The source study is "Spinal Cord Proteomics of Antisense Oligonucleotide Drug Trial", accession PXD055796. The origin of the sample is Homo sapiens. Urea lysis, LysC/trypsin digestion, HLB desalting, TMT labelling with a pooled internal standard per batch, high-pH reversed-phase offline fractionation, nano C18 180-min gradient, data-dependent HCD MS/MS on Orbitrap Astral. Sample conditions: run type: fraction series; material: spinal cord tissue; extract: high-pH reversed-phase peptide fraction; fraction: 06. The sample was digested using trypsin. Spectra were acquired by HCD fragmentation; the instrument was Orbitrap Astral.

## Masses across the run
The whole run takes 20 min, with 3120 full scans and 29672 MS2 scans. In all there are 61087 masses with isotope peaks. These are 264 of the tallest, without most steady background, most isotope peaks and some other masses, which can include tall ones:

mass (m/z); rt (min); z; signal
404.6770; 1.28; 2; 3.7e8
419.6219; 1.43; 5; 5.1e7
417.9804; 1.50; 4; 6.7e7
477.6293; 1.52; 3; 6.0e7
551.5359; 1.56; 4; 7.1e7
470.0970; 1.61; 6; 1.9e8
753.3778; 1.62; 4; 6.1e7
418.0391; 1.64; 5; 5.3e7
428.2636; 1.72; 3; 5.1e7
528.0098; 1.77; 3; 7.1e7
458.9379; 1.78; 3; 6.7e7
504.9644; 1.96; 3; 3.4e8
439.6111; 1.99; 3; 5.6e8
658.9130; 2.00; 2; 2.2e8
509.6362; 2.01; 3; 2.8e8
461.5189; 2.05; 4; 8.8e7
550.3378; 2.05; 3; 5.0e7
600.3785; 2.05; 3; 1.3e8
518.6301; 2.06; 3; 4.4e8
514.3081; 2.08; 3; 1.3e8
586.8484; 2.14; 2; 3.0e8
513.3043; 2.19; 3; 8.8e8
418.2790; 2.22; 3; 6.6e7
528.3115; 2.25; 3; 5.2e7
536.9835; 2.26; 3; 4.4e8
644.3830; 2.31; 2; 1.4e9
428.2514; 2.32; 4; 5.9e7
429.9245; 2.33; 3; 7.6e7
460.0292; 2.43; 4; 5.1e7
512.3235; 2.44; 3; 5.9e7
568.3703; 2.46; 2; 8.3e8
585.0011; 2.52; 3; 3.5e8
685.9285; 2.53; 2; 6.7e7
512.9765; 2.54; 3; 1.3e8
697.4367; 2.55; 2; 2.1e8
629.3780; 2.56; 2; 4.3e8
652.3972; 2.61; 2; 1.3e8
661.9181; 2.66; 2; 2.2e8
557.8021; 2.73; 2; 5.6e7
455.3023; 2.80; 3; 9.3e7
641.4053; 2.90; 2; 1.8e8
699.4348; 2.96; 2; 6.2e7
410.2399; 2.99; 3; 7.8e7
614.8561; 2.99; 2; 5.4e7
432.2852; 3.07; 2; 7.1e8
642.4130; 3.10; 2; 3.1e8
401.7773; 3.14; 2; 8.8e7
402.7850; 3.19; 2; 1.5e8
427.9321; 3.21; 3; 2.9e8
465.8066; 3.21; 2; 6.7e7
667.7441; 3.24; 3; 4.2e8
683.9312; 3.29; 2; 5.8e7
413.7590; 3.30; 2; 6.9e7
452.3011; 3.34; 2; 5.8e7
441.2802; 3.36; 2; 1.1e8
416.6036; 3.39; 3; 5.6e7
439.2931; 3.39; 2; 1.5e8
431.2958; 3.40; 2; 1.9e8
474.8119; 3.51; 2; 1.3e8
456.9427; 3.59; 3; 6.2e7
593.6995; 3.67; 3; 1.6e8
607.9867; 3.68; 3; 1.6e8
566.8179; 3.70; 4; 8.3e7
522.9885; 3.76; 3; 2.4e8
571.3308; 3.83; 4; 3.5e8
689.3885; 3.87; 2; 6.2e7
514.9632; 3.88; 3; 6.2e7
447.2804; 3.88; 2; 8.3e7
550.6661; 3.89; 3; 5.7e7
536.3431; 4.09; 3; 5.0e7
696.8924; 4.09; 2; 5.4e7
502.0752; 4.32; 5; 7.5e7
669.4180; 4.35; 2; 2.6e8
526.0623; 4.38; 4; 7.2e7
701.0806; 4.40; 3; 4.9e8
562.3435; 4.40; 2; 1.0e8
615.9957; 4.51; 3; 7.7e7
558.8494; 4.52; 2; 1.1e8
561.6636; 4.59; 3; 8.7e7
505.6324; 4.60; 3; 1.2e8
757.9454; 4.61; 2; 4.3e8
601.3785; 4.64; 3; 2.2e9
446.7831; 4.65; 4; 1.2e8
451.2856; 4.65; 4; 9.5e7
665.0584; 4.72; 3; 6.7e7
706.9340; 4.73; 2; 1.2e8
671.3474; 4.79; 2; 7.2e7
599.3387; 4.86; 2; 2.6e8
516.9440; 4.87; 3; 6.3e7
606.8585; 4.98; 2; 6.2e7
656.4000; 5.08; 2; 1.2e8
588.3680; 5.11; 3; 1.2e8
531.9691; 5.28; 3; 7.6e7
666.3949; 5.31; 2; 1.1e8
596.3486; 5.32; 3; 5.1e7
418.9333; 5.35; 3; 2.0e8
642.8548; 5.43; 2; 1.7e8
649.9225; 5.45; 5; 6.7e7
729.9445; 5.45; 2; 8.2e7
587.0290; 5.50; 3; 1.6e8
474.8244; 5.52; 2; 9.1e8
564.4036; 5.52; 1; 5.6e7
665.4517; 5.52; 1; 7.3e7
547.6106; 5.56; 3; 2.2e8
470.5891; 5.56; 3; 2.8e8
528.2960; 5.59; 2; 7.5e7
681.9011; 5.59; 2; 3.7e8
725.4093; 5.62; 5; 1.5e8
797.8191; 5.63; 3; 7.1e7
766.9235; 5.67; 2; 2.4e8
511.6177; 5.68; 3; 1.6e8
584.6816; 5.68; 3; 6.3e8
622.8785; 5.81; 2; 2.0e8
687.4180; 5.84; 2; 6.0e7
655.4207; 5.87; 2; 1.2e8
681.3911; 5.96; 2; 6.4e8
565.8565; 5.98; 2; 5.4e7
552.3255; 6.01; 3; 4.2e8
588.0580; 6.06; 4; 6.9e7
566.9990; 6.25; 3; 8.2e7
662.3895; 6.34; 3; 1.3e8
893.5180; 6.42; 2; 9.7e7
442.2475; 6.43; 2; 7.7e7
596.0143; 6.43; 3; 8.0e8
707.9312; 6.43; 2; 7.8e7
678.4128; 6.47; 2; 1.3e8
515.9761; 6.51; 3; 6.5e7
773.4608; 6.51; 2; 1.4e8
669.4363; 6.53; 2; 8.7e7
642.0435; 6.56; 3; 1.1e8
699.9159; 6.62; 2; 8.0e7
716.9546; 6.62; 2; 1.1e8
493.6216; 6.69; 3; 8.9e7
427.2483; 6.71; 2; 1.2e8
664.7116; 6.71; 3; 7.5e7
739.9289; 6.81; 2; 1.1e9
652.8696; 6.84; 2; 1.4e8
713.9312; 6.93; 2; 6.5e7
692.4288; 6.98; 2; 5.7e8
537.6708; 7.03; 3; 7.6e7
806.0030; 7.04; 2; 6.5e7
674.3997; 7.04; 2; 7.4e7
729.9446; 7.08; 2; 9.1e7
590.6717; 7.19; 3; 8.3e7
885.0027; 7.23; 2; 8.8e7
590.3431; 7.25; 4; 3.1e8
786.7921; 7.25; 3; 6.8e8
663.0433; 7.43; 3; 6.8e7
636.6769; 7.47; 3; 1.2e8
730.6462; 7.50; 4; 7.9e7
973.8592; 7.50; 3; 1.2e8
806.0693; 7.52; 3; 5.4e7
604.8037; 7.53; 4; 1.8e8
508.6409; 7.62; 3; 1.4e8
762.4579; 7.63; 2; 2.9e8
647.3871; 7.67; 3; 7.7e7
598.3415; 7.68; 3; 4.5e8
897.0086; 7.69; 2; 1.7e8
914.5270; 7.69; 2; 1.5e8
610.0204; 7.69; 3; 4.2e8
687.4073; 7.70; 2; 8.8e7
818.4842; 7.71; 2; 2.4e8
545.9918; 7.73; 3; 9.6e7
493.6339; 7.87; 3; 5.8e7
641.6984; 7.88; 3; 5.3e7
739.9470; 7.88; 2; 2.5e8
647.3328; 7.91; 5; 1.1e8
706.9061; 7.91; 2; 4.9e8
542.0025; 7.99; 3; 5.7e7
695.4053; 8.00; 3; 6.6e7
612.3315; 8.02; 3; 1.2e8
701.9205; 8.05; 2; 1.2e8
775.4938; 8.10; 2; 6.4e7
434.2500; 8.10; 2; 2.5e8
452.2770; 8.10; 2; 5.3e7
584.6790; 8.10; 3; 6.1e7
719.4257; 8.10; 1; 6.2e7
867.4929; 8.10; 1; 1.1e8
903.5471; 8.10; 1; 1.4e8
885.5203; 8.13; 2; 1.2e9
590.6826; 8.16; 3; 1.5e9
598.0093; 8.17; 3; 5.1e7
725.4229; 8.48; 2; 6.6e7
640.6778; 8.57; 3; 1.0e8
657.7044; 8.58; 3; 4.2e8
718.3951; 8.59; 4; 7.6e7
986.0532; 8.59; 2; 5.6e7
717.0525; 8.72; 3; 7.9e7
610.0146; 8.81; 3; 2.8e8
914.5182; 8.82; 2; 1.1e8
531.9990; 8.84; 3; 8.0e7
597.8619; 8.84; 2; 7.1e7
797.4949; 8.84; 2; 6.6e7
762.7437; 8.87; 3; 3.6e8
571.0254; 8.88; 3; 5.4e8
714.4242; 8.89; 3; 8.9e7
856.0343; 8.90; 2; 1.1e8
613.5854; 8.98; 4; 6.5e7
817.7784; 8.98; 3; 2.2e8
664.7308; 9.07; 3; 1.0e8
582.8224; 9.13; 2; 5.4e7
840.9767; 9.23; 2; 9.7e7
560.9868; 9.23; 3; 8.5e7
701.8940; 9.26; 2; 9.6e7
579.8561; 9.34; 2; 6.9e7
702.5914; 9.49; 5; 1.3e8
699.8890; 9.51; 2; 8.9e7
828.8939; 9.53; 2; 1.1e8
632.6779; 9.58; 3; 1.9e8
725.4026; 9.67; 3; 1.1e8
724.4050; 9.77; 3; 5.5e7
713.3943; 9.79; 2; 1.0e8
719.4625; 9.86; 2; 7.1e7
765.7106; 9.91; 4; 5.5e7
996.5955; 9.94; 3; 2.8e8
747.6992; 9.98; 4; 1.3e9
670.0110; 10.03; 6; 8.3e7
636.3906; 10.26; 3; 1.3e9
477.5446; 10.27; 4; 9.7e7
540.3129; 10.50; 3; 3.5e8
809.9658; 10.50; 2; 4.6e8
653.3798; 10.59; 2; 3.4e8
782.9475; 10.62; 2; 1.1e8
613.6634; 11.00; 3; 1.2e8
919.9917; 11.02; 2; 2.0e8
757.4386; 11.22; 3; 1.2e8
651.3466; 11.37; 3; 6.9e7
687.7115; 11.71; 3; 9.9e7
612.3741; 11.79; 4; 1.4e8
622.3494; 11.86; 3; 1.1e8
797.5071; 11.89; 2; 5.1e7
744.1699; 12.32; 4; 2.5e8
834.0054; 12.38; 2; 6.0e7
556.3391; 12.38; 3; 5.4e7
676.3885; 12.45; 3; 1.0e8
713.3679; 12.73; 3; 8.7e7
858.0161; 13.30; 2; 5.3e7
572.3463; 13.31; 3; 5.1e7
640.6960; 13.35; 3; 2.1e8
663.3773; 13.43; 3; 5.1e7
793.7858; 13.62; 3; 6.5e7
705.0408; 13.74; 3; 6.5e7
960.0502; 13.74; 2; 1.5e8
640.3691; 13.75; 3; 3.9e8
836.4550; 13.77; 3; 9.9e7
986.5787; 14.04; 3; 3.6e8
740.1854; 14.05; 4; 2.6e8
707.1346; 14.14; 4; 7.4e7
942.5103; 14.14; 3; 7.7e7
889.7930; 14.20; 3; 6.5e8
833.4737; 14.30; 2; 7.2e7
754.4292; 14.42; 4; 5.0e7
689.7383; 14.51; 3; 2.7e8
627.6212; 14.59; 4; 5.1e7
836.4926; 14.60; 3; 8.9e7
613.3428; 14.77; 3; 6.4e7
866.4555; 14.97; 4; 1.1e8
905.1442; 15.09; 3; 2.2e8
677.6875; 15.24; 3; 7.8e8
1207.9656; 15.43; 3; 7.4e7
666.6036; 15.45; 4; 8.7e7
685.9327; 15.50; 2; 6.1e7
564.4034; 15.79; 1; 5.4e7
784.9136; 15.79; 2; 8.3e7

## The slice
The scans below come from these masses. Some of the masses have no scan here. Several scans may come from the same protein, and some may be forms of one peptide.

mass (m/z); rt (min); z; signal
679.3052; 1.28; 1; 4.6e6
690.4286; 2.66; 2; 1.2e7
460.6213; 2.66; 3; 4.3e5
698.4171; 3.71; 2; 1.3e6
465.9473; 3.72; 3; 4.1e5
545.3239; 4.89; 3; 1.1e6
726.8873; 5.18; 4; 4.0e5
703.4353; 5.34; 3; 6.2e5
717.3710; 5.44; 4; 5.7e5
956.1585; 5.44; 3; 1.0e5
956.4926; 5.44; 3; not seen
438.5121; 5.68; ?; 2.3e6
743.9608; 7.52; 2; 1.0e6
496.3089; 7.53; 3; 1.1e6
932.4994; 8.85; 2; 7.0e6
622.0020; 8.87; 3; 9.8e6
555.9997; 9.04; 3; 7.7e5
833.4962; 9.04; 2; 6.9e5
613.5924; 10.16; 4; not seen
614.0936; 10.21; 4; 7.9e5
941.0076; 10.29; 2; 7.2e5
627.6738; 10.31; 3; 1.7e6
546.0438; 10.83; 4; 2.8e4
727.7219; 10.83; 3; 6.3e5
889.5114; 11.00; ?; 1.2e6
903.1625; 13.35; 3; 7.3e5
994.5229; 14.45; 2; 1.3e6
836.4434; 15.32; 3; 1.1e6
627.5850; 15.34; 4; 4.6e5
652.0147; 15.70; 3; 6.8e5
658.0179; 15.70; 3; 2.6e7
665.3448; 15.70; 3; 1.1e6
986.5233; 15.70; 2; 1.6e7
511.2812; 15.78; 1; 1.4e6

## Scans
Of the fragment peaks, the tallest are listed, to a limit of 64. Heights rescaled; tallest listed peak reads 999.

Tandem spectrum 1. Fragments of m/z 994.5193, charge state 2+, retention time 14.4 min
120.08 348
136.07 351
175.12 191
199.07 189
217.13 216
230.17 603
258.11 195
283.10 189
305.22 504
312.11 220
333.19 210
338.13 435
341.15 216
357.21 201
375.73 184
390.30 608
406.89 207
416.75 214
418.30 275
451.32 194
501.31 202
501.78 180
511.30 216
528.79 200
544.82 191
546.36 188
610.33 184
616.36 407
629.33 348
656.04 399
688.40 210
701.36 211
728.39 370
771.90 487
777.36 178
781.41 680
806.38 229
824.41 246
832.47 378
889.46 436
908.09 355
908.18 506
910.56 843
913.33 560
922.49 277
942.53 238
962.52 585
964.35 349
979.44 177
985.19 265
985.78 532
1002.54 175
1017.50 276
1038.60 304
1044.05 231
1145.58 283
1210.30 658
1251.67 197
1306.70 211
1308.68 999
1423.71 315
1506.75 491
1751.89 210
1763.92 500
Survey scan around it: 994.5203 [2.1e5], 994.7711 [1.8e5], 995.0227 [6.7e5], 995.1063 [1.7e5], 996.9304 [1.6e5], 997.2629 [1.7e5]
Leading candidate: [TMTpro]-LM[Oxidation]DGSEIFSLLESAR (confident)
Explained peaks: [(120.08, "immonium F"), (175.12, "y1"), (305.22, "cleaved tag"), (333.19, "y3"), (390.30, "a1"), (418.30, "b1"), (616.36, "b3-CH4SO"), (688.40, "y6"), (777.36, "y14-NH3^2+"), (824.41, "b5"), (889.46, "b6-CH4SO"), (922.49, "y8"), (962.52, "p-CH4SO^2+"), (1002.54, "b7-CH4SO"), (1251.67, "y11"), (1308.68, "y12"), (1423.71, "y13")]

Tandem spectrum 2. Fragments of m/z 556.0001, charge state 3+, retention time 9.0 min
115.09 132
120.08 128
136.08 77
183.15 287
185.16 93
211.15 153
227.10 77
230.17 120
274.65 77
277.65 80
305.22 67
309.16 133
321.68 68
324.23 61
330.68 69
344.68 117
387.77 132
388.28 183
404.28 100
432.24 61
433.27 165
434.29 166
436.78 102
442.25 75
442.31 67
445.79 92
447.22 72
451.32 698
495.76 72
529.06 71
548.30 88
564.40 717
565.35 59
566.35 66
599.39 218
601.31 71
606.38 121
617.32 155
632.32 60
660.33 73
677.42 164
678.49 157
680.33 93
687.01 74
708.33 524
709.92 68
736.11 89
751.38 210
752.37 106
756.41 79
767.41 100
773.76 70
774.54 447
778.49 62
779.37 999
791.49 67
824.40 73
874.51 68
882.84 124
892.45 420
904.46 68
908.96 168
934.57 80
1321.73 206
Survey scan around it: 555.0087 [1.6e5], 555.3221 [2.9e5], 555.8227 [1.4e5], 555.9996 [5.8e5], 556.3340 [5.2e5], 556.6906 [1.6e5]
Leading candidate: [TMTpro]-QDC[Carbamidomethyl]ALPLLK[TMTpro] (confident)
Explained peaks: [(183.15, "internal LP-CO"), (211.15, "internal LP"), (324.23, "internal LPL"), (387.77, "y4^2+"), (433.27, "b1"), (434.29, "y1-NH3"), (451.32, "y1"), (548.30, "b2"), (564.40, "y2"), (680.33, "a3"), (708.33, "b3"), (751.38, "a4"), (774.54, "y4"), (779.37, "b4"), (892.45, "b5")]

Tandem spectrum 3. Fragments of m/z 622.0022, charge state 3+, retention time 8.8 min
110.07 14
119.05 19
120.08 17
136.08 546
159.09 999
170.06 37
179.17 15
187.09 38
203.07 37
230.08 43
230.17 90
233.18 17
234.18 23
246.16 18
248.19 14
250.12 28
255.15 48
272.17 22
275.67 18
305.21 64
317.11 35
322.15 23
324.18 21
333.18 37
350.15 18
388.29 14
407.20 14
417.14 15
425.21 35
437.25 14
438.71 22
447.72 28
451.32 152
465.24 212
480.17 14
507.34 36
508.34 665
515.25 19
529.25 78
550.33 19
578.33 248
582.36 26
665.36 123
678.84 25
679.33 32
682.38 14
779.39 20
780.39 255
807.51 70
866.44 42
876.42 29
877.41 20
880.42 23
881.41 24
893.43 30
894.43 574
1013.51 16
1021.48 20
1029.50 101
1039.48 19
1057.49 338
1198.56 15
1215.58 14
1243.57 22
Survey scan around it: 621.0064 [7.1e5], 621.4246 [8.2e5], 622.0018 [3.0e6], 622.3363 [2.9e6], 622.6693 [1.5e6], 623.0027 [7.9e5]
Leading candidate: [TMTpro]-C[Carbamidomethyl]ISDNYWLGK[TMTpro] (confident)
Explained peaks: [(136.08, "immonium Y"), (159.09, "immonium W"), (203.07, "internal SD"), (230.08, "internal DN"), (305.21, "cleaved tag"), (317.11, "internal SDN"), (322.15, "internal YW-CO"), (350.15, "internal YW"), (437.25, "a1"), (451.32, "y1"), (465.24, "b1"), (480.17, "internal SDNY"), (508.34, "y2"), (550.33, "a2"), (578.33, "b2"), (665.36, "b3"), (780.39, "b4"), (807.51, "y4"), (866.44, "a5"), (876.42, "b5-H2O"), (877.41, "b5-NH3"), (894.43, "b5"), (1029.50, "a6"), (1039.48, "b6-H2O"), (1057.49, "b6"), (1215.58, "a7"), (1243.57, "b7")]

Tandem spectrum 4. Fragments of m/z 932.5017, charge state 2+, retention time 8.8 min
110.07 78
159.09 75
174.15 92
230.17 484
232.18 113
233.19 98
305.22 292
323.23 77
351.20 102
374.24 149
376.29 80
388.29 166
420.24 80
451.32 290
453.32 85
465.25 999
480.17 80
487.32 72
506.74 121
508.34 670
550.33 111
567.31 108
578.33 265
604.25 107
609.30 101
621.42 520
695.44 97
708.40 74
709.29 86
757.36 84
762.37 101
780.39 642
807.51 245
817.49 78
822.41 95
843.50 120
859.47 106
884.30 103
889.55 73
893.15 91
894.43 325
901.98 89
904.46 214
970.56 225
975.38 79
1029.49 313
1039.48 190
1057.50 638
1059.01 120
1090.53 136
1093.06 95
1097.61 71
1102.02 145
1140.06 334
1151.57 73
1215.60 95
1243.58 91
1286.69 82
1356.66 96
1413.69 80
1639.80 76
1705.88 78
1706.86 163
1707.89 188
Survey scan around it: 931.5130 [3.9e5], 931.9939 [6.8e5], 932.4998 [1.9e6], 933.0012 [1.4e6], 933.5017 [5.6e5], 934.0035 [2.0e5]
Same neutral mass as scan 3, in a different charge state and at about the same time. Shared peaks include scan 3's b2, b4, b5, b6, b7, y1, y2 and y4.
Leading candidate: [TMTpro]-C[Carbamidomethyl]ISDNYWLGK[TMTpro] (confident)
Explained peaks: [(159.09, "immonium W"), (305.22, "cleaved tag"), (451.32, "y1"), (465.25, "b1"), (480.17, "internal SDNY"), (508.34, "y2"), (550.33, "a2"), (578.33, "b2"), (621.42, "y3"), (762.37, "b4-H2O"), (780.39, "b4"), (807.51, "y4"), (894.43, "b5"), (970.56, "y5"), (1039.48, "b6-H2O"), (1057.50, "b6"), (1243.58, "b7"), (1286.69, "y8"), (1356.66, "b8"), (1413.69, "b9")]

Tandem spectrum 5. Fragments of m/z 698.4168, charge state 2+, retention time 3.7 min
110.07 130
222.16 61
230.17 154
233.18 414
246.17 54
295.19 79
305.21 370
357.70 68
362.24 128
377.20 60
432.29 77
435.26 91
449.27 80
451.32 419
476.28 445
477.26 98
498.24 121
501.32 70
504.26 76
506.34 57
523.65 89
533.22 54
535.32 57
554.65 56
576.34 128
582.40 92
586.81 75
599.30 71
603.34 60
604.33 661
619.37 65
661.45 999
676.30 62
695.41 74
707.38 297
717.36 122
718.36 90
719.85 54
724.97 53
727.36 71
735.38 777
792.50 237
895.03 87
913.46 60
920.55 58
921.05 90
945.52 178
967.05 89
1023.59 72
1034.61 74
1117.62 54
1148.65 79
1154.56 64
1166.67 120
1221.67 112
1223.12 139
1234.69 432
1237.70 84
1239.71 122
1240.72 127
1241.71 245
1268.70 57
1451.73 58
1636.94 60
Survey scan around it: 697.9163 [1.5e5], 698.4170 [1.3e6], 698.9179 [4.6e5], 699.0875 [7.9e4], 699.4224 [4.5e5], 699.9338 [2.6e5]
Leading candidate: [TMTpro]-GNQMPLK[TMTpro] (fairly confident)
Explained peaks: [(305.21, "cleaved tag"), (362.24, "b1"), (451.32, "y1"), (476.28, "b2"), (576.34, "a3"), (604.33, "b3"), (661.45, "y3"), (707.38, "a4"), (717.36, "b4-H2O"), (718.36, "b4-NH3"), (735.38, "b4"), (792.50, "y4"), (920.55, "y5"), (945.52, "b6"), (1034.61, "y6")]

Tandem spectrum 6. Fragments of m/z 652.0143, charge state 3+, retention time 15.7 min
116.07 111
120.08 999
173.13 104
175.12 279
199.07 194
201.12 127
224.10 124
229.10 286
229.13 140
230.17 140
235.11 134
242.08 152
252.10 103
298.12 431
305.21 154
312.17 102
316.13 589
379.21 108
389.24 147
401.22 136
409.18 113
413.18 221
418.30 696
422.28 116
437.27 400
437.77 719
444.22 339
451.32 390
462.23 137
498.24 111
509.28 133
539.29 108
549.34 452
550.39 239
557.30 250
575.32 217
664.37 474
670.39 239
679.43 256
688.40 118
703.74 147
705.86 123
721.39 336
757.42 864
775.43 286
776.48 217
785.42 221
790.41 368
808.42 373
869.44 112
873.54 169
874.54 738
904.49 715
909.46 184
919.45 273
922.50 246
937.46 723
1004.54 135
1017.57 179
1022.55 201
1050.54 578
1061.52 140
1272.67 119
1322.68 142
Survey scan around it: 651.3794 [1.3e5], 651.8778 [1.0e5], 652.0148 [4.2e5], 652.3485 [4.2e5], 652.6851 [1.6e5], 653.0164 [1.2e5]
Relative to scan 1, this peptide measures about 34.00 Da lighter. Shared peaks include that scan's b1, y1 and y6.
Leading candidate: [TMTpro]-LMDGSEIFS[Dehydrated]LLESAR (tentative); alternatively [TMTpro]-LMDGSEIFSLLES[Dehydrated]AR (doubtful); alternatively [TMTpro]-LMDGSEIFSLLE[Dehydrated]SAR (doubtful)
These differ only in where the modification sits.
Explained peaks (best match): [(120.08, "immonium F"), (175.12, "y1"), (229.13, "y2-NH3"), (305.21, "cleaved tag"), (379.21, "y7^2+"), (418.30, "b1"), (444.22, "y4-H2O"), (462.23, "y4"), (509.28, "y9^2+"), (549.34, "b2"), (557.30, "y5-H2O"), (575.32, "y5"), (664.37, "b3"), (670.39, "y6-H2O"), (688.40, "y6"), (721.39, "b4"), (757.42, "y7"), (790.41, "b5-H2O"), (808.42, "b5"), (904.49, "y8"), (909.46, "a6"), (919.45, "b6-H2O"), (937.46, "b6"), (1017.57, "y9"), (1022.55, "a7"), (1050.54, "b7"), (1272.67, "y12-H2O")]

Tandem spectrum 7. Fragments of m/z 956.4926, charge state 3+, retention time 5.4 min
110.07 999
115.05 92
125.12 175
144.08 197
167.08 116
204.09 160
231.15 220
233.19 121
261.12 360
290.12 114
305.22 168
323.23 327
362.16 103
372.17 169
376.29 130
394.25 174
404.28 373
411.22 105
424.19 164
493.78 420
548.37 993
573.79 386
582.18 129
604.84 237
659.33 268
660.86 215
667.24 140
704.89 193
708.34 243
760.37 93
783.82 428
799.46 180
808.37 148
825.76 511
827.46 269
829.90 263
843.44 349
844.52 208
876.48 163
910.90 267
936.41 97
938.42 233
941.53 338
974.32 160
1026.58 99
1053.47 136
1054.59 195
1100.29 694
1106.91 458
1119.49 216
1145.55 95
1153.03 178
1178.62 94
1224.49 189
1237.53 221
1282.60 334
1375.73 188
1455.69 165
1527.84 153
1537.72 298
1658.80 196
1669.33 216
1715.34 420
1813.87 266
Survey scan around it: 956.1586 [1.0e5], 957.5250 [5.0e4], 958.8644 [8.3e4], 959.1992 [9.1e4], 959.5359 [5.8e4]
Leading candidate: [TMTpro]-VPYYINHQAQTTC[Carbamidomethyl]WDHPK[TMTpro] picked at isotope +1 (tentative)
Explained peaks: [(110.07, "immonium H"), (305.22, "cleaved tag"), (376.29, "a1"), (404.28, "b1"), (424.19, "internal PYY"), (548.37, "y2"), (573.79, "y6^2+"), (799.46, "a4"), (827.46, "b4"), (829.90, "y11-NH3^2+"), (1026.58, "a6"), (1054.59, "b6")]

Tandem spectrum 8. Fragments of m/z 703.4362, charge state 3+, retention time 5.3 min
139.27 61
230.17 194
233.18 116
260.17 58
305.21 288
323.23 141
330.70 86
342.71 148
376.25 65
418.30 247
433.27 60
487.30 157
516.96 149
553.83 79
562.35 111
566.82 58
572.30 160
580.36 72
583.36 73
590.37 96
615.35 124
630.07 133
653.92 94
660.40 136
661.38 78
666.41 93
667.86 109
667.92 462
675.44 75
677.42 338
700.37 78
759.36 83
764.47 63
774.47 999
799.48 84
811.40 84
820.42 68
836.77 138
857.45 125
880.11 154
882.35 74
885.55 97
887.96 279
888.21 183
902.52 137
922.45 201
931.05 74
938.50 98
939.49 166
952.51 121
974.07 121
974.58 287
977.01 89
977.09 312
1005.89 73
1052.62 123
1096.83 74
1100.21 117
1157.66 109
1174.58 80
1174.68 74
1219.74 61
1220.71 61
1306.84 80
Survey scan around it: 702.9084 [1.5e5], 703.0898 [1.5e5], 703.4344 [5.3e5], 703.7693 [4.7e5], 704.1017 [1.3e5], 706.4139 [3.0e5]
Leading candidate: [TMTpro]-LNQLEK[TMTpro]PPEK[TMTpro] (confident)
Explained peaks: [(305.21, "cleaved tag"), (330.70, "y3-NH3^2+"), (418.30, "b1"), (562.35, "y2-H2O"), (580.36, "y2"), (660.40, "b3"), (667.92, "b6^2+"), (675.44, "internal LEK[TMTpro]"), (677.42, "y3"), (774.47, "y4"), (902.52, "b5")]

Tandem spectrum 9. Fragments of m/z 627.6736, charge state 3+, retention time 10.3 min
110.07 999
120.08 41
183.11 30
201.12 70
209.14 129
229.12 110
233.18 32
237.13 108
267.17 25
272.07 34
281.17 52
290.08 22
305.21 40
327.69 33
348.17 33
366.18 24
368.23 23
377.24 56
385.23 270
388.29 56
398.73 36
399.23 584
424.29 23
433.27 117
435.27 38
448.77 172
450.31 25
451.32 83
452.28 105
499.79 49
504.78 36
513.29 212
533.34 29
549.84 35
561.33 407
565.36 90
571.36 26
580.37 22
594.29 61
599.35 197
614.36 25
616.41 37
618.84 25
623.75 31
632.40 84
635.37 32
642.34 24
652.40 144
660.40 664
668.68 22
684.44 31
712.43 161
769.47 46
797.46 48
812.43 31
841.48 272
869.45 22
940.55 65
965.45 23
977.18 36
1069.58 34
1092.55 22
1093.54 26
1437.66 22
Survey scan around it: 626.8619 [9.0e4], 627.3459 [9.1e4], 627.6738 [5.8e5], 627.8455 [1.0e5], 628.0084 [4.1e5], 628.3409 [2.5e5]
Leading candidate: [TMTpro]-FFIEVEC[Carbamidomethyl]SNK[TMTpro] (confident)
Explained peaks: [(120.08, "immonium F"), (305.21, "cleaved tag"), (424.29, "a1"), (451.32, "y1"), (452.28, "b1"), (565.36, "y2"), (571.36, "a2"), (599.35, "b2"), (635.37, "y3-NH3"), (652.40, "y3"), (684.44, "a3"), (712.43, "b3"), (812.43, "y4"), (841.48, "b4"), (940.55, "b5"), (1069.58, "b6")]

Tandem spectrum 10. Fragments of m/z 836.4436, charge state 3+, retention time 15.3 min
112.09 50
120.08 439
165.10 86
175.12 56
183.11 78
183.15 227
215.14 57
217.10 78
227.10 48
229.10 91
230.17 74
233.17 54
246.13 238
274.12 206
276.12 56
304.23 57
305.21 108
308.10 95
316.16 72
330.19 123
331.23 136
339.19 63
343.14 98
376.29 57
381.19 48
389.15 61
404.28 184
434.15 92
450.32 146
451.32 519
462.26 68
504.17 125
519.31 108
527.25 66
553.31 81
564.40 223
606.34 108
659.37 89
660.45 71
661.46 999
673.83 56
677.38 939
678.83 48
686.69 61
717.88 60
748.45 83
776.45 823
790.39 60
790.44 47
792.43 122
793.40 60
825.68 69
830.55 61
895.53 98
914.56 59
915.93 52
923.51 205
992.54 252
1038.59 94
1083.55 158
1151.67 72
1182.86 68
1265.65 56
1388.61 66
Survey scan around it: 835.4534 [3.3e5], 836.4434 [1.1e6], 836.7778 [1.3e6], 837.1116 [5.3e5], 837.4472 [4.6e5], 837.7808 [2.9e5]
Leading candidate: [TMTpro]-VDSAVFC[Carbamidomethyl]LC[Carbamidomethyl]LDDFPIK[TMTpro] (confident)
Explained peaks: [(120.08, "immonium F"), (246.13, "internal C[Carbamidomethyl]L-CO"), (274.12, "internal C[Carbamidomethyl]L"), (305.21, "cleaved tag"), (308.10, "internal FC[Carbamidomethyl]"), (331.23, "y3^2+"), (376.29, "a1"), (389.15, "internal C[Carbamidomethyl]LD"), (404.28, "b1"), (434.15, "internal C[Carbamidomethyl]LC[Carbamidomethyl]"), (451.32, "y1"), (504.17, "internal C[Carbamidomethyl]LDD"), (519.31, "b2"), (564.40, "y2"), (606.34, "b3"), (659.37, "b4-H2O"), (661.46, "y3"), (677.38, "b4"), (748.45, "a5"), (776.45, "b5"), (923.51, "b6"), (1038.59, "y6"), (1083.55, "b7"), (1151.67, "y7")]

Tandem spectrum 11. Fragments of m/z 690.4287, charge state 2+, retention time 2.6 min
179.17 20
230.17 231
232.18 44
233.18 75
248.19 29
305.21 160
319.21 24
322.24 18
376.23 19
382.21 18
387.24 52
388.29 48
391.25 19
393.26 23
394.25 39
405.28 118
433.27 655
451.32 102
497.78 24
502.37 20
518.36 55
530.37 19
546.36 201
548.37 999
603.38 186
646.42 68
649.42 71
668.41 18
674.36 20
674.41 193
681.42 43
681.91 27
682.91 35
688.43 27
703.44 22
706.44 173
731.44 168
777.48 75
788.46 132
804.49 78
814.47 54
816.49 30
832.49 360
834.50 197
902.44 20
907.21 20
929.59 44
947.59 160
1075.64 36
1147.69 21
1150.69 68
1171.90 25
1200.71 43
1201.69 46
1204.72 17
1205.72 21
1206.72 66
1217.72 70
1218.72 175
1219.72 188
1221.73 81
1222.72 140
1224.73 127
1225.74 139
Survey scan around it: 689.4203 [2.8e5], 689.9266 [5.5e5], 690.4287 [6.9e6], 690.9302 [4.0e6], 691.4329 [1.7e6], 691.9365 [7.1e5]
Leading candidate: [TMTpro]-QLGAGTPK[TMTpro] (confident)
Explained peaks: [(305.21, "cleaved tag"), (405.28, "a1"), (433.27, "b1"), (451.32, "y1"), (518.36, "a2"), (530.37, "y2-H2O"), (546.36, "b2"), (548.37, "y2"), (603.38, "b3"), (646.42, "a4"), (649.42, "y3"), (674.41, "b4"), (681.42, "p-H2O^2+"), (681.91, "p-NH3^2+"), (688.43, "y4-H2O"), (703.44, "a5"), (706.44, "y4"), (731.44, "b5"), (777.48, "y5"), (804.49, "a6"), (814.47, "b6-H2O"), (816.49, "y6-H2O"), (832.49, "b6"), (834.50, "y6"), (947.59, "y7")]

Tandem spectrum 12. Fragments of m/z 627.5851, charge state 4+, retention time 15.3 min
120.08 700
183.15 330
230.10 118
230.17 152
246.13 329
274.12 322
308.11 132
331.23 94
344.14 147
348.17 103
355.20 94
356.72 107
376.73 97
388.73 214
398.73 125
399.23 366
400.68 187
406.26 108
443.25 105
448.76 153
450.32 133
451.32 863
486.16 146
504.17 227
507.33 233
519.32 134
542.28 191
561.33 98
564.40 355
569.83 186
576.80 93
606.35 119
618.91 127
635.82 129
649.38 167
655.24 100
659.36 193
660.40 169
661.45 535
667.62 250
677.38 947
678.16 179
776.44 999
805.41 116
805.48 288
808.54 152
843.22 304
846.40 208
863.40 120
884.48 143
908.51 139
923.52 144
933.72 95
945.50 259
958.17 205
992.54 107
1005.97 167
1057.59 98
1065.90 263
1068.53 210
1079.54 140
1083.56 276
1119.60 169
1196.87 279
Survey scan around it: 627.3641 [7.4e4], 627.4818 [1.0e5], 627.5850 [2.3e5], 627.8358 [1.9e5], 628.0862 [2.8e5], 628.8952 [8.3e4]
The same neutral mass as scan 10, in a different charge state and at about the same time. The peaks in common include scan 10's b4, b5, b6, b7, y1, y2, y3 and y3^2+.
Leading candidate: [TMTpro]-VDSAVFC[Carbamidomethyl]LC[Carbamidomethyl]LDDFPIK[TMTpro] (confident)
Explained peaks: [(120.08, "immonium F"), (331.23, "y3^2+"), (344.14, "internal LDD"), (451.32, "y1"), (504.17, "internal C[Carbamidomethyl]LDD"), (519.32, "b2"), (564.40, "y2"), (606.35, "b3"), (649.38, "a4"), (659.36, "b4-H2O"), (661.45, "y3"), (677.38, "b4"), (776.44, "b5"), (808.54, "y4"), (923.52, "b6"), (1083.56, "b7")]

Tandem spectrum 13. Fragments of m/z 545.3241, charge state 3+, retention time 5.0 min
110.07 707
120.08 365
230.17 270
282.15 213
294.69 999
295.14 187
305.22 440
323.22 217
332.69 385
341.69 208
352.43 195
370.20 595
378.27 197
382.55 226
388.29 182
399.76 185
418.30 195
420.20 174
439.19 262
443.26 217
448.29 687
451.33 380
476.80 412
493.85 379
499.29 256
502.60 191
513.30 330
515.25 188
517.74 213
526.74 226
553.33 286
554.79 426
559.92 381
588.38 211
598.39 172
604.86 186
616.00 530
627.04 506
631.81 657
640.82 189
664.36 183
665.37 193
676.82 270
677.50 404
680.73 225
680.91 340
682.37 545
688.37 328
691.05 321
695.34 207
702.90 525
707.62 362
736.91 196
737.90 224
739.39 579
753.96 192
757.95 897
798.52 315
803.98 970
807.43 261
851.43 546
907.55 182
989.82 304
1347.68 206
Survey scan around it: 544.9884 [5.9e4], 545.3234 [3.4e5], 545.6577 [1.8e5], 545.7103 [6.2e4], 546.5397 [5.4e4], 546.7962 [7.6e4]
Leading candidate: [TMTpro]-FTEGPPLHK[TMTpro] (confident)
Explained peaks: [(110.07, "immonium H"), (120.08, "immonium F"), (294.69, "y2^2+"), (305.22, "cleaved tag"), (399.76, "y4^2+"), (448.29, "y5^2+"), (451.33, "y1"), (476.80, "y6^2+"), (553.33, "b2"), (588.38, "y2"), (664.36, "b3-H2O"), (682.37, "b3"), (739.39, "b4"), (798.52, "y4")]

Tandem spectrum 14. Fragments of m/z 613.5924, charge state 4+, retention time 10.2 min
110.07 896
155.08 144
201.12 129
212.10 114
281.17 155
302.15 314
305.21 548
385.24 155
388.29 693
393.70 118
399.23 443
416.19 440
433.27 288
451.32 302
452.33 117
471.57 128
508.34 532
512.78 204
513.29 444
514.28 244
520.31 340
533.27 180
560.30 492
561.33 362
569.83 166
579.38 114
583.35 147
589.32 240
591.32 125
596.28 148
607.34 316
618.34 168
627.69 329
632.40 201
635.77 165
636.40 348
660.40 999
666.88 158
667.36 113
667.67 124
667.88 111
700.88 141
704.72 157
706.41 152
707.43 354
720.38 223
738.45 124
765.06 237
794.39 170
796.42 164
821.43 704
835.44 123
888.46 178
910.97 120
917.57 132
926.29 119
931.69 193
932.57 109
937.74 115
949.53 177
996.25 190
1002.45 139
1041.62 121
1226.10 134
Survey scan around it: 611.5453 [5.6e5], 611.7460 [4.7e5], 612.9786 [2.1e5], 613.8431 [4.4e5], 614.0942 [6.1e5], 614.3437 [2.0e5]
Leading candidate: [TMTpro]-SQSVDINAPGFNPLAGAGK[TMTpro] (confident)
Explained peaks: [(305.21, "cleaved tag"), (416.19, "internal PGFN"), (451.32, "y1"), (508.34, "y2"), (520.31, "b2"), (579.38, "y3"), (589.32, "b3-H2O"), (607.34, "b3"), (636.40, "y4"), (666.88, "y11^2+"), (706.41, "b4"), (707.43, "y5"), (821.43, "b5"), (917.57, "y7")]

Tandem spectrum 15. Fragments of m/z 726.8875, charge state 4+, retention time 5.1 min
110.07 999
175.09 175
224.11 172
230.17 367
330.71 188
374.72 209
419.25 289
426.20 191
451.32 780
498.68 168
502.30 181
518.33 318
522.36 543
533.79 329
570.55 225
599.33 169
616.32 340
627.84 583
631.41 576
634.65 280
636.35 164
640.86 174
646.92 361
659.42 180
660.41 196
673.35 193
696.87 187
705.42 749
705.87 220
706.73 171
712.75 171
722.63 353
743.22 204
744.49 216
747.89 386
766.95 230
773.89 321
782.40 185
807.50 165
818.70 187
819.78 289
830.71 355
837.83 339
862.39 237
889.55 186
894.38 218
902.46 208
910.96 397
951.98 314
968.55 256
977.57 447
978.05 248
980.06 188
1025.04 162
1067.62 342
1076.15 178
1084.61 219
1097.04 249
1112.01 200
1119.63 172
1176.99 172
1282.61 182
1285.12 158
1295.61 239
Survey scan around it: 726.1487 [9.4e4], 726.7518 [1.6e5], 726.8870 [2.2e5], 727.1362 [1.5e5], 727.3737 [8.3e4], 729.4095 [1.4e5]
Leading candidate: [TMTpro]-NVIIW[Oxidation]GNHSSTQYPDVNHAK[TMTpro] (leaning); alternatively [TMTpro]-NVIIWGNH[Oxidation]SSTQYPDVNHAK[TMTpro] (doubtful)
These differ only in where the modification sits.
Explained peaks (best match): [(110.07, "immonium H"), (419.25, "b1"), (426.20, "internal PDVN"), (451.32, "y1"), (518.33, "b2"), (522.36, "y2"), (627.84, "b8^2+"), (631.41, "b3"), (634.65, "y14^3+"), (659.42, "y3"), (705.87, "b10-H2O^2+"), (722.63, "p-NH3^4+"), (744.49, "b4"), (773.89, "y11-NH3^2+"), (782.40, "y11^2+"), (902.46, "b13-NH3^2+"), (910.96, "b13^2+"), (1084.61, "y7")]

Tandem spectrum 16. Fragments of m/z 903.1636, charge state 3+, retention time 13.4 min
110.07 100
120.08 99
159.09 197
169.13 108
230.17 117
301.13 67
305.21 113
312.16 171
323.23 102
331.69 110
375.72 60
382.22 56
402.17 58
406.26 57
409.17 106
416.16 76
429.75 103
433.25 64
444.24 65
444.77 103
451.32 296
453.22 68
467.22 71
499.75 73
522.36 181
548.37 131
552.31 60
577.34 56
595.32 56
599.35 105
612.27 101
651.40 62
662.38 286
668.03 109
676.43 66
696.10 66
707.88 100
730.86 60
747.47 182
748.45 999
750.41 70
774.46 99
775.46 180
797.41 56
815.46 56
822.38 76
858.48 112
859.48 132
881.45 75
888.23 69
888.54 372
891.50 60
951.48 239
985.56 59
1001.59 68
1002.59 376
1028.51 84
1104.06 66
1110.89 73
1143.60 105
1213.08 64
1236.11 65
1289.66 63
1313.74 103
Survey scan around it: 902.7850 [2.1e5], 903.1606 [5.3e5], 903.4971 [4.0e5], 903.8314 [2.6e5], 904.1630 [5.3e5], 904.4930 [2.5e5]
Leading candidate: [TMTpro]-TQQLLNPVDWNFAQPEAK[TMTpro] (confident)
Explained peaks: [(120.08, "immonium F"), (159.09, "immonium W"), (301.13, "internal WN"), (305.21, "cleaved tag"), (312.16, "internal PVD"), (406.26, "b1"), (416.16, "internal DWN"), (429.75, "y5-H2O^2+"), (451.32, "y1"), (522.36, "y2"), (612.27, "internal PVDWN"), (651.40, "y3"), (662.38, "b3"), (747.47, "a4"), (748.45, "y4"), (775.46, "b4"), (859.48, "y5-NH3"), (888.54, "b5"), (985.56, "b6-NH3"), (1002.59, "b6"), (1313.74, "b9")]

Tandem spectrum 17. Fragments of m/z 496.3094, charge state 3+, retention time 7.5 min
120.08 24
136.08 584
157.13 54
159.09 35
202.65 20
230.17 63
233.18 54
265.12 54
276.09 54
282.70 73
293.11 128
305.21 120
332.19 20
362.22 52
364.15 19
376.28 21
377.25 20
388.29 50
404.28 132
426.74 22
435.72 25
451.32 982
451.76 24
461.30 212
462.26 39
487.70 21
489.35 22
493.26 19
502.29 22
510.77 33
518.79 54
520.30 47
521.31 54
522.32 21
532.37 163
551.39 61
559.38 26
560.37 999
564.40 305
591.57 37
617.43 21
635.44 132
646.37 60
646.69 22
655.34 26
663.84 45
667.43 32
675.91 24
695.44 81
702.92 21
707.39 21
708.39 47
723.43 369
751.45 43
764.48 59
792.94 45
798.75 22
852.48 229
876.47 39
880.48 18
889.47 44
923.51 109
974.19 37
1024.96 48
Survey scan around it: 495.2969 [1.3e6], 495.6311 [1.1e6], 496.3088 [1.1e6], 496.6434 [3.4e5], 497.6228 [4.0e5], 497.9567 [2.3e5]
Leading candidate: [TMTpro]-VGVYEALK[TMTpro] (confident)
Explained peaks: [(136.08, "immonium Y"), (265.12, "internal YE-CO"), (282.70, "y2^2+"), (293.11, "internal YE"), (305.21, "cleaved tag"), (364.15, "internal YEA"), (376.28, "a1"), (404.28, "b1"), (451.32, "y1"), (461.30, "b2"), (532.37, "a3"), (560.37, "b3"), (564.40, "y2"), (617.43, "y3-H2O"), (635.44, "y3"), (695.44, "a4"), (723.43, "b4"), (764.48, "y4"), (852.48, "b5"), (923.51, "b6")]

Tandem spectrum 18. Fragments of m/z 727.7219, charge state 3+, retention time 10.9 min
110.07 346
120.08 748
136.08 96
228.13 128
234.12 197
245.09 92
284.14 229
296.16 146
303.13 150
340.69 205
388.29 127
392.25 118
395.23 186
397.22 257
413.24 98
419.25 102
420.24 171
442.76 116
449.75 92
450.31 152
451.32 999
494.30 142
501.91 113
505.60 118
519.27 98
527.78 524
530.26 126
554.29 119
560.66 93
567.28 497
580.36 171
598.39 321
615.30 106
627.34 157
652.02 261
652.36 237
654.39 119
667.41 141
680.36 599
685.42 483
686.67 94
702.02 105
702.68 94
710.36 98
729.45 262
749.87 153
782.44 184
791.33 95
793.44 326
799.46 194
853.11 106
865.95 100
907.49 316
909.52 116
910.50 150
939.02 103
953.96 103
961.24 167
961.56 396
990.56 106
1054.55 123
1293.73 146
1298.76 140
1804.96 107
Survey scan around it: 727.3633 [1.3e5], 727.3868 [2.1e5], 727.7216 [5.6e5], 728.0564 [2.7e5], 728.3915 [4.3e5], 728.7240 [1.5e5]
Leading candidate: [TMTpro]-DM[Oxidation]ILNFAEQNSFK[TMTpro] (confident)
Explained peaks: [(120.08, "immonium F"), (228.13, "internal LN"), (392.25, "a1"), (420.24, "b1"), (451.32, "y1"), (567.28, "b2"), (598.39, "y2"), (652.36, "a3"), (667.41, "y3-H2O"), (680.36, "b3"), (685.42, "y3"), (729.45, "b4-CH4SO"), (782.44, "y4-NH3"), (793.44, "b4"), (799.46, "y4"), (907.49, "b5"), (909.52, "y5-H2O"), (910.50, "y5-NH3"), (990.56, "b6-CH4SO"), (1054.55, "b6")]

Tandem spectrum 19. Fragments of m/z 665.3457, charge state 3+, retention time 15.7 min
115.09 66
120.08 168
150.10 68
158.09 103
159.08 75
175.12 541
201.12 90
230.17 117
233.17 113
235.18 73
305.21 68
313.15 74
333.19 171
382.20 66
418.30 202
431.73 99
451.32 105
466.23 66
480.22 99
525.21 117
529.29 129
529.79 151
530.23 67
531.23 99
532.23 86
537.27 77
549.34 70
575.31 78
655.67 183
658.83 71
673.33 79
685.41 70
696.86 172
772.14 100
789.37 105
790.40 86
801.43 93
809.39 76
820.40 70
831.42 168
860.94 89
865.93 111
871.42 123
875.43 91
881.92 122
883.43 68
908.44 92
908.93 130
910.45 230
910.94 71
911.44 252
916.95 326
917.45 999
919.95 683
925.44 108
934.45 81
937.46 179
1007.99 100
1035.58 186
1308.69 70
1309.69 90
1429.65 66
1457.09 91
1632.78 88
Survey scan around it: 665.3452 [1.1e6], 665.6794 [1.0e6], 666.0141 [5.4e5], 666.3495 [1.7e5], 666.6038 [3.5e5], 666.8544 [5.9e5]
Leading candidate: [TMTpro]-LMDGSEIFSLLESAR with a sodium ion in place of a proton (+21.982 Da) (unlocalised) (tentative)
Explained peaks: [(120.08, "immonium F"), (158.09, "y1-NH3"), (175.12, "y1"), (305.21, "cleaved tag"), (333.19, "y3"), (418.30, "b1"), (549.34, "b2"), (575.31, "y5"), (790.40, "b5-H2O"), (1035.58, "y9")]

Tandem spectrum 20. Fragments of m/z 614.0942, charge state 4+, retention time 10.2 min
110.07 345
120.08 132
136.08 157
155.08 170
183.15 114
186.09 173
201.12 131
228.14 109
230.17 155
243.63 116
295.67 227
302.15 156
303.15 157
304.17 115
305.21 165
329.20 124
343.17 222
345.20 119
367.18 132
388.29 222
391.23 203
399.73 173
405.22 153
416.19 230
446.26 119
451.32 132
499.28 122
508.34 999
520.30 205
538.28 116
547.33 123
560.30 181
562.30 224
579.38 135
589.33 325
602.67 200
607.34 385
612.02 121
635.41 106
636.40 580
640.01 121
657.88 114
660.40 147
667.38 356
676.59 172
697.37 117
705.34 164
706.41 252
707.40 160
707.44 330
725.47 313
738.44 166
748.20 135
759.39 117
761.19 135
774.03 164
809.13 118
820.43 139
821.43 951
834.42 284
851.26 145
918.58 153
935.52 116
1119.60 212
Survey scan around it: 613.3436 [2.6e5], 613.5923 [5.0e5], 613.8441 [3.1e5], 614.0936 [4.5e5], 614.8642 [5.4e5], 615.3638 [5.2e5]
Leading candidate: [TMTpro]-SQSVDINAPGFNPLAGAGK[TMTpro] picked at isotope +2 (confident)
Explained peaks: [(120.08, "immonium F"), (186.09, "internal GAG"), (302.15, "internal PGF"), (305.21, "cleaved tag"), (416.19, "internal PGFN"), (451.32, "y1"), (508.34, "y2"), (520.30, "b2"), (579.38, "y3"), (589.33, "b3-H2O"), (607.34, "b3"), (636.40, "y4"), (706.41, "b4"), (707.44, "y5"), (821.43, "b5"), (1119.60, "b8")]

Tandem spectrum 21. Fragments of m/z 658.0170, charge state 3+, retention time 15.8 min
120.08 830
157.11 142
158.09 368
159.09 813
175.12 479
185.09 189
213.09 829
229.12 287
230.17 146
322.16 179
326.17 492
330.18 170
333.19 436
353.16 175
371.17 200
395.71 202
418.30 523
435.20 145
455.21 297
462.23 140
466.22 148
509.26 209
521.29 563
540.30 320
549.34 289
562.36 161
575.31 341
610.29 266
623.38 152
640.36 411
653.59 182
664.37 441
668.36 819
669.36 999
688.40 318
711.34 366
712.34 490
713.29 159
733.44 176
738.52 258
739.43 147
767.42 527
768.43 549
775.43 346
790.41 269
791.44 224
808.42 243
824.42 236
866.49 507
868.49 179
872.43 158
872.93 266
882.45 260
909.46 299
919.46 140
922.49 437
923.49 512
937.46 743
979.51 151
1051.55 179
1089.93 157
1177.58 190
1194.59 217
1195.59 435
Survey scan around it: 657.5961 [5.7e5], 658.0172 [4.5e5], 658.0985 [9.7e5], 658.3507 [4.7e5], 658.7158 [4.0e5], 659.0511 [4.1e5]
Against scan 1, the neutral mass is about 15.99 Da lighter. Recurring here: that scan's b1, y1, y3, y6 and y8. Moved by the same mass: scan 1's b5 to 808.42.
Leading candidate: [TMTpro]-LMDGSEIFSLLESAR (confident)
Explained peaks: [(120.08, "immonium F"), (157.11, "y1-H2O"), (158.09, "y1-NH3"), (175.12, "y1"), (333.19, "y3"), (418.30, "b1"), (462.23, "y4"), (549.34, "b2"), (575.31, "y5"), (664.37, "b3"), (688.40, "y6"), (775.43, "y7"), (790.41, "b5-H2O"), (808.42, "b5"), (909.46, "a6"), (919.46, "b6-H2O"), (922.49, "y8"), (923.49, "y8 M+1"), (937.46, "b6")]

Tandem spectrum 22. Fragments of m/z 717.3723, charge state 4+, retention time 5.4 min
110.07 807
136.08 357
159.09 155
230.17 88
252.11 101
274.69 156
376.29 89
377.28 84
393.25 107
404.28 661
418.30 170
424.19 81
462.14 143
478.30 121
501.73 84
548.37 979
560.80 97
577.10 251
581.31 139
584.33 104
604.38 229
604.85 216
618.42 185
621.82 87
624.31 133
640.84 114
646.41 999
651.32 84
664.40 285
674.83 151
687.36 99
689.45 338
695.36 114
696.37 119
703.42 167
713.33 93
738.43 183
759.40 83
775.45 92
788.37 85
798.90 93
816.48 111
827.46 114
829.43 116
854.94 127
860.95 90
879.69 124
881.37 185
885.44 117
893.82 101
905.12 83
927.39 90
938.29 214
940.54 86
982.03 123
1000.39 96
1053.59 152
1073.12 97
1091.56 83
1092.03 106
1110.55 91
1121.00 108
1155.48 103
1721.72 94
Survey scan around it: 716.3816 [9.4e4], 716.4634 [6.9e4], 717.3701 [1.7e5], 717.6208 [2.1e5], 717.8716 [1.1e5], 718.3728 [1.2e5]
Leading candidate: [TMTpro]-VPYYINHQAQTTC[Carbamidomethyl]WDHPK[TMTpro] (fairly confident)
Explained peaks: [(110.07, "immonium H"), (136.08, "immonium Y"), (159.09, "immonium W"), (274.69, "y2^2+"), (376.29, "a1"), (404.28, "b1"), (462.14, "internal C[Carbamidomethyl]WD"), (548.37, "y2"), (624.31, "y7^2+"), (664.40, "b3"), (674.83, "y8^2+"), (687.36, "b9-NH3^2+"), (788.37, "internal PYYINH"), (827.46, "b4"), (860.95, "b12^2+"), (940.54, "b5")]

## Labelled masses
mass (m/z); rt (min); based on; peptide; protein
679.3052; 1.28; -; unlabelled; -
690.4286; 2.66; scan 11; [TMTpro]-QLGAGTPK[TMTpro]; SEC14L2
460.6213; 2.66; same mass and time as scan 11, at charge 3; [TMTpro]-QLGAGTPK[TMTpro]; SEC14L2
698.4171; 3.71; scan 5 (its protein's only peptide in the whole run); [TMTpro]-GNQMPLK[TMTpro]; FEZ1 (rests on one peptide)
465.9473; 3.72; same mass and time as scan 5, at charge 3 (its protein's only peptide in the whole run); [TMTpro]-GNQMPLK[TMTpro]; FEZ1 (rests on one peptide)
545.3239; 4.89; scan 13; [TMTpro]-FTEGPPLHK[TMTpro]; MMP9
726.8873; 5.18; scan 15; [TMTpro]-NVIIW[Oxidation]GNHSSTQYPDVNHAK[TMTpro] (uncertain); MDH1, if the peptide is right
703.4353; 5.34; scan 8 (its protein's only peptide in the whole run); [TMTpro]-LNQLEK[TMTpro]PPEK[TMTpro]; FAM107A (rests on one peptide)
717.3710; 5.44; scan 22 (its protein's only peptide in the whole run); [TMTpro]-VPYYINHQAQTTC[Carbamidomethyl]WDHPK[TMTpro]; DRP2 (rests on one peptide)
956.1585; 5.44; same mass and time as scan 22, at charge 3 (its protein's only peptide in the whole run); [TMTpro]-VPYYINHQAQTTC[Carbamidomethyl]WDHPK[TMTpro]; DRP2 (rests on one peptide)
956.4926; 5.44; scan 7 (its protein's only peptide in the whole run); [TMTpro]-VPYYINHQAQTTC[Carbamidomethyl]WDHPK[TMTpro] picked at isotope +1 (only a guess); DRP2, if the peptide is right (rests on one peptide)
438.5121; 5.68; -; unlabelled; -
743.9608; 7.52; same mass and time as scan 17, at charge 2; [TMTpro]-VGVYEALK[TMTpro]; MDH1
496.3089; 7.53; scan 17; [TMTpro]-VGVYEALK[TMTpro]; MDH1
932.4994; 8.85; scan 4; [TMTpro]-C[Carbamidomethyl]ISDNYWLGK[TMTpro]; CNDP2
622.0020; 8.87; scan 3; [TMTpro]-C[Carbamidomethyl]ISDNYWLGK[TMTpro]; CNDP2
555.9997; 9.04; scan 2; [TMTpro]-QDC[Carbamidomethyl]ALPLLK[TMTpro]; MDH1
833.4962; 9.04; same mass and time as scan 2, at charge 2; [TMTpro]-QDC[Carbamidomethyl]ALPLLK[TMTpro]; MDH1
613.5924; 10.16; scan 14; [TMTpro]-SQSVDINAPGFNPLAGAGK[TMTpro]; OXR1
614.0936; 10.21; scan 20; [TMTpro]-SQSVDINAPGFNPLAGAGK[TMTpro] picked at isotope +2; OXR1
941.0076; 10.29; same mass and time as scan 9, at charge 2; [TMTpro]-FFIEVEC[Carbamidomethyl]SNK[TMTpro]; CNDP2
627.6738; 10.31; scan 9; [TMTpro]-FFIEVEC[Carbamidomethyl]SNK[TMTpro]; CNDP2
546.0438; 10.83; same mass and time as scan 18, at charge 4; [TMTpro]-DM[Oxidation]ILNFAEQNSFK[TMTpro]; PFKFB2
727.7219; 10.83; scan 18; [TMTpro]-DM[Oxidation]ILNFAEQNSFK[TMTpro]; PFKFB2
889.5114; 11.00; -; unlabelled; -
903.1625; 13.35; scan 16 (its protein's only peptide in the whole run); [TMTpro]-TQQLLNPVDWNFAQPEAK[TMTpro]; CLN8 (rests on one peptide)
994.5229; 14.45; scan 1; [TMTpro]-LM[Oxidation]DGSEIFSLLESAR; EPB41L3
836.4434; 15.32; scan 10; [TMTpro]-VDSAVFC[Carbamidomethyl]LC[Carbamidomethyl]LDDFPIK[TMTpro]; CPT2
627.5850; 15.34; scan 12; [TMTpro]-VDSAVFC[Carbamidomethyl]LC[Carbamidomethyl]LDDFPIK[TMTpro]; CPT2
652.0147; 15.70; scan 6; [TMTpro]-LMDGSEIFS[Dehydrated]LLESAR (site uncertain); EPB41L3
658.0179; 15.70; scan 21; [TMTpro]-LMDGSEIFSLLESAR; EPB41L3
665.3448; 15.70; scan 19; [TMTpro]-LMDGSEIFSLLESAR and a sodium ion in place of a proton (+21.982 Da), position not fixed by the fragments (only a guess); EPB41L3, if the peptide is right
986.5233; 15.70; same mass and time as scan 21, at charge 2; [TMTpro]-LMDGSEIFSLLESAR; EPB41L3
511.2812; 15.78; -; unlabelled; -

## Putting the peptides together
- Scans 2 and 17: 2 peptides of Malate dehydrogenase, cytoplasmic (MDH1, P40925). These scans cover residues 58-66 and 207-214 of its 334 residues. Scan 15 may belong here too.
- Scans 3, 4 and 9: 2 peptides of Cytosolic non-specific dipeptidase (CNDP2, Q96KP4). These scans cover residues 192-201 and 216-225 of its 475 residues.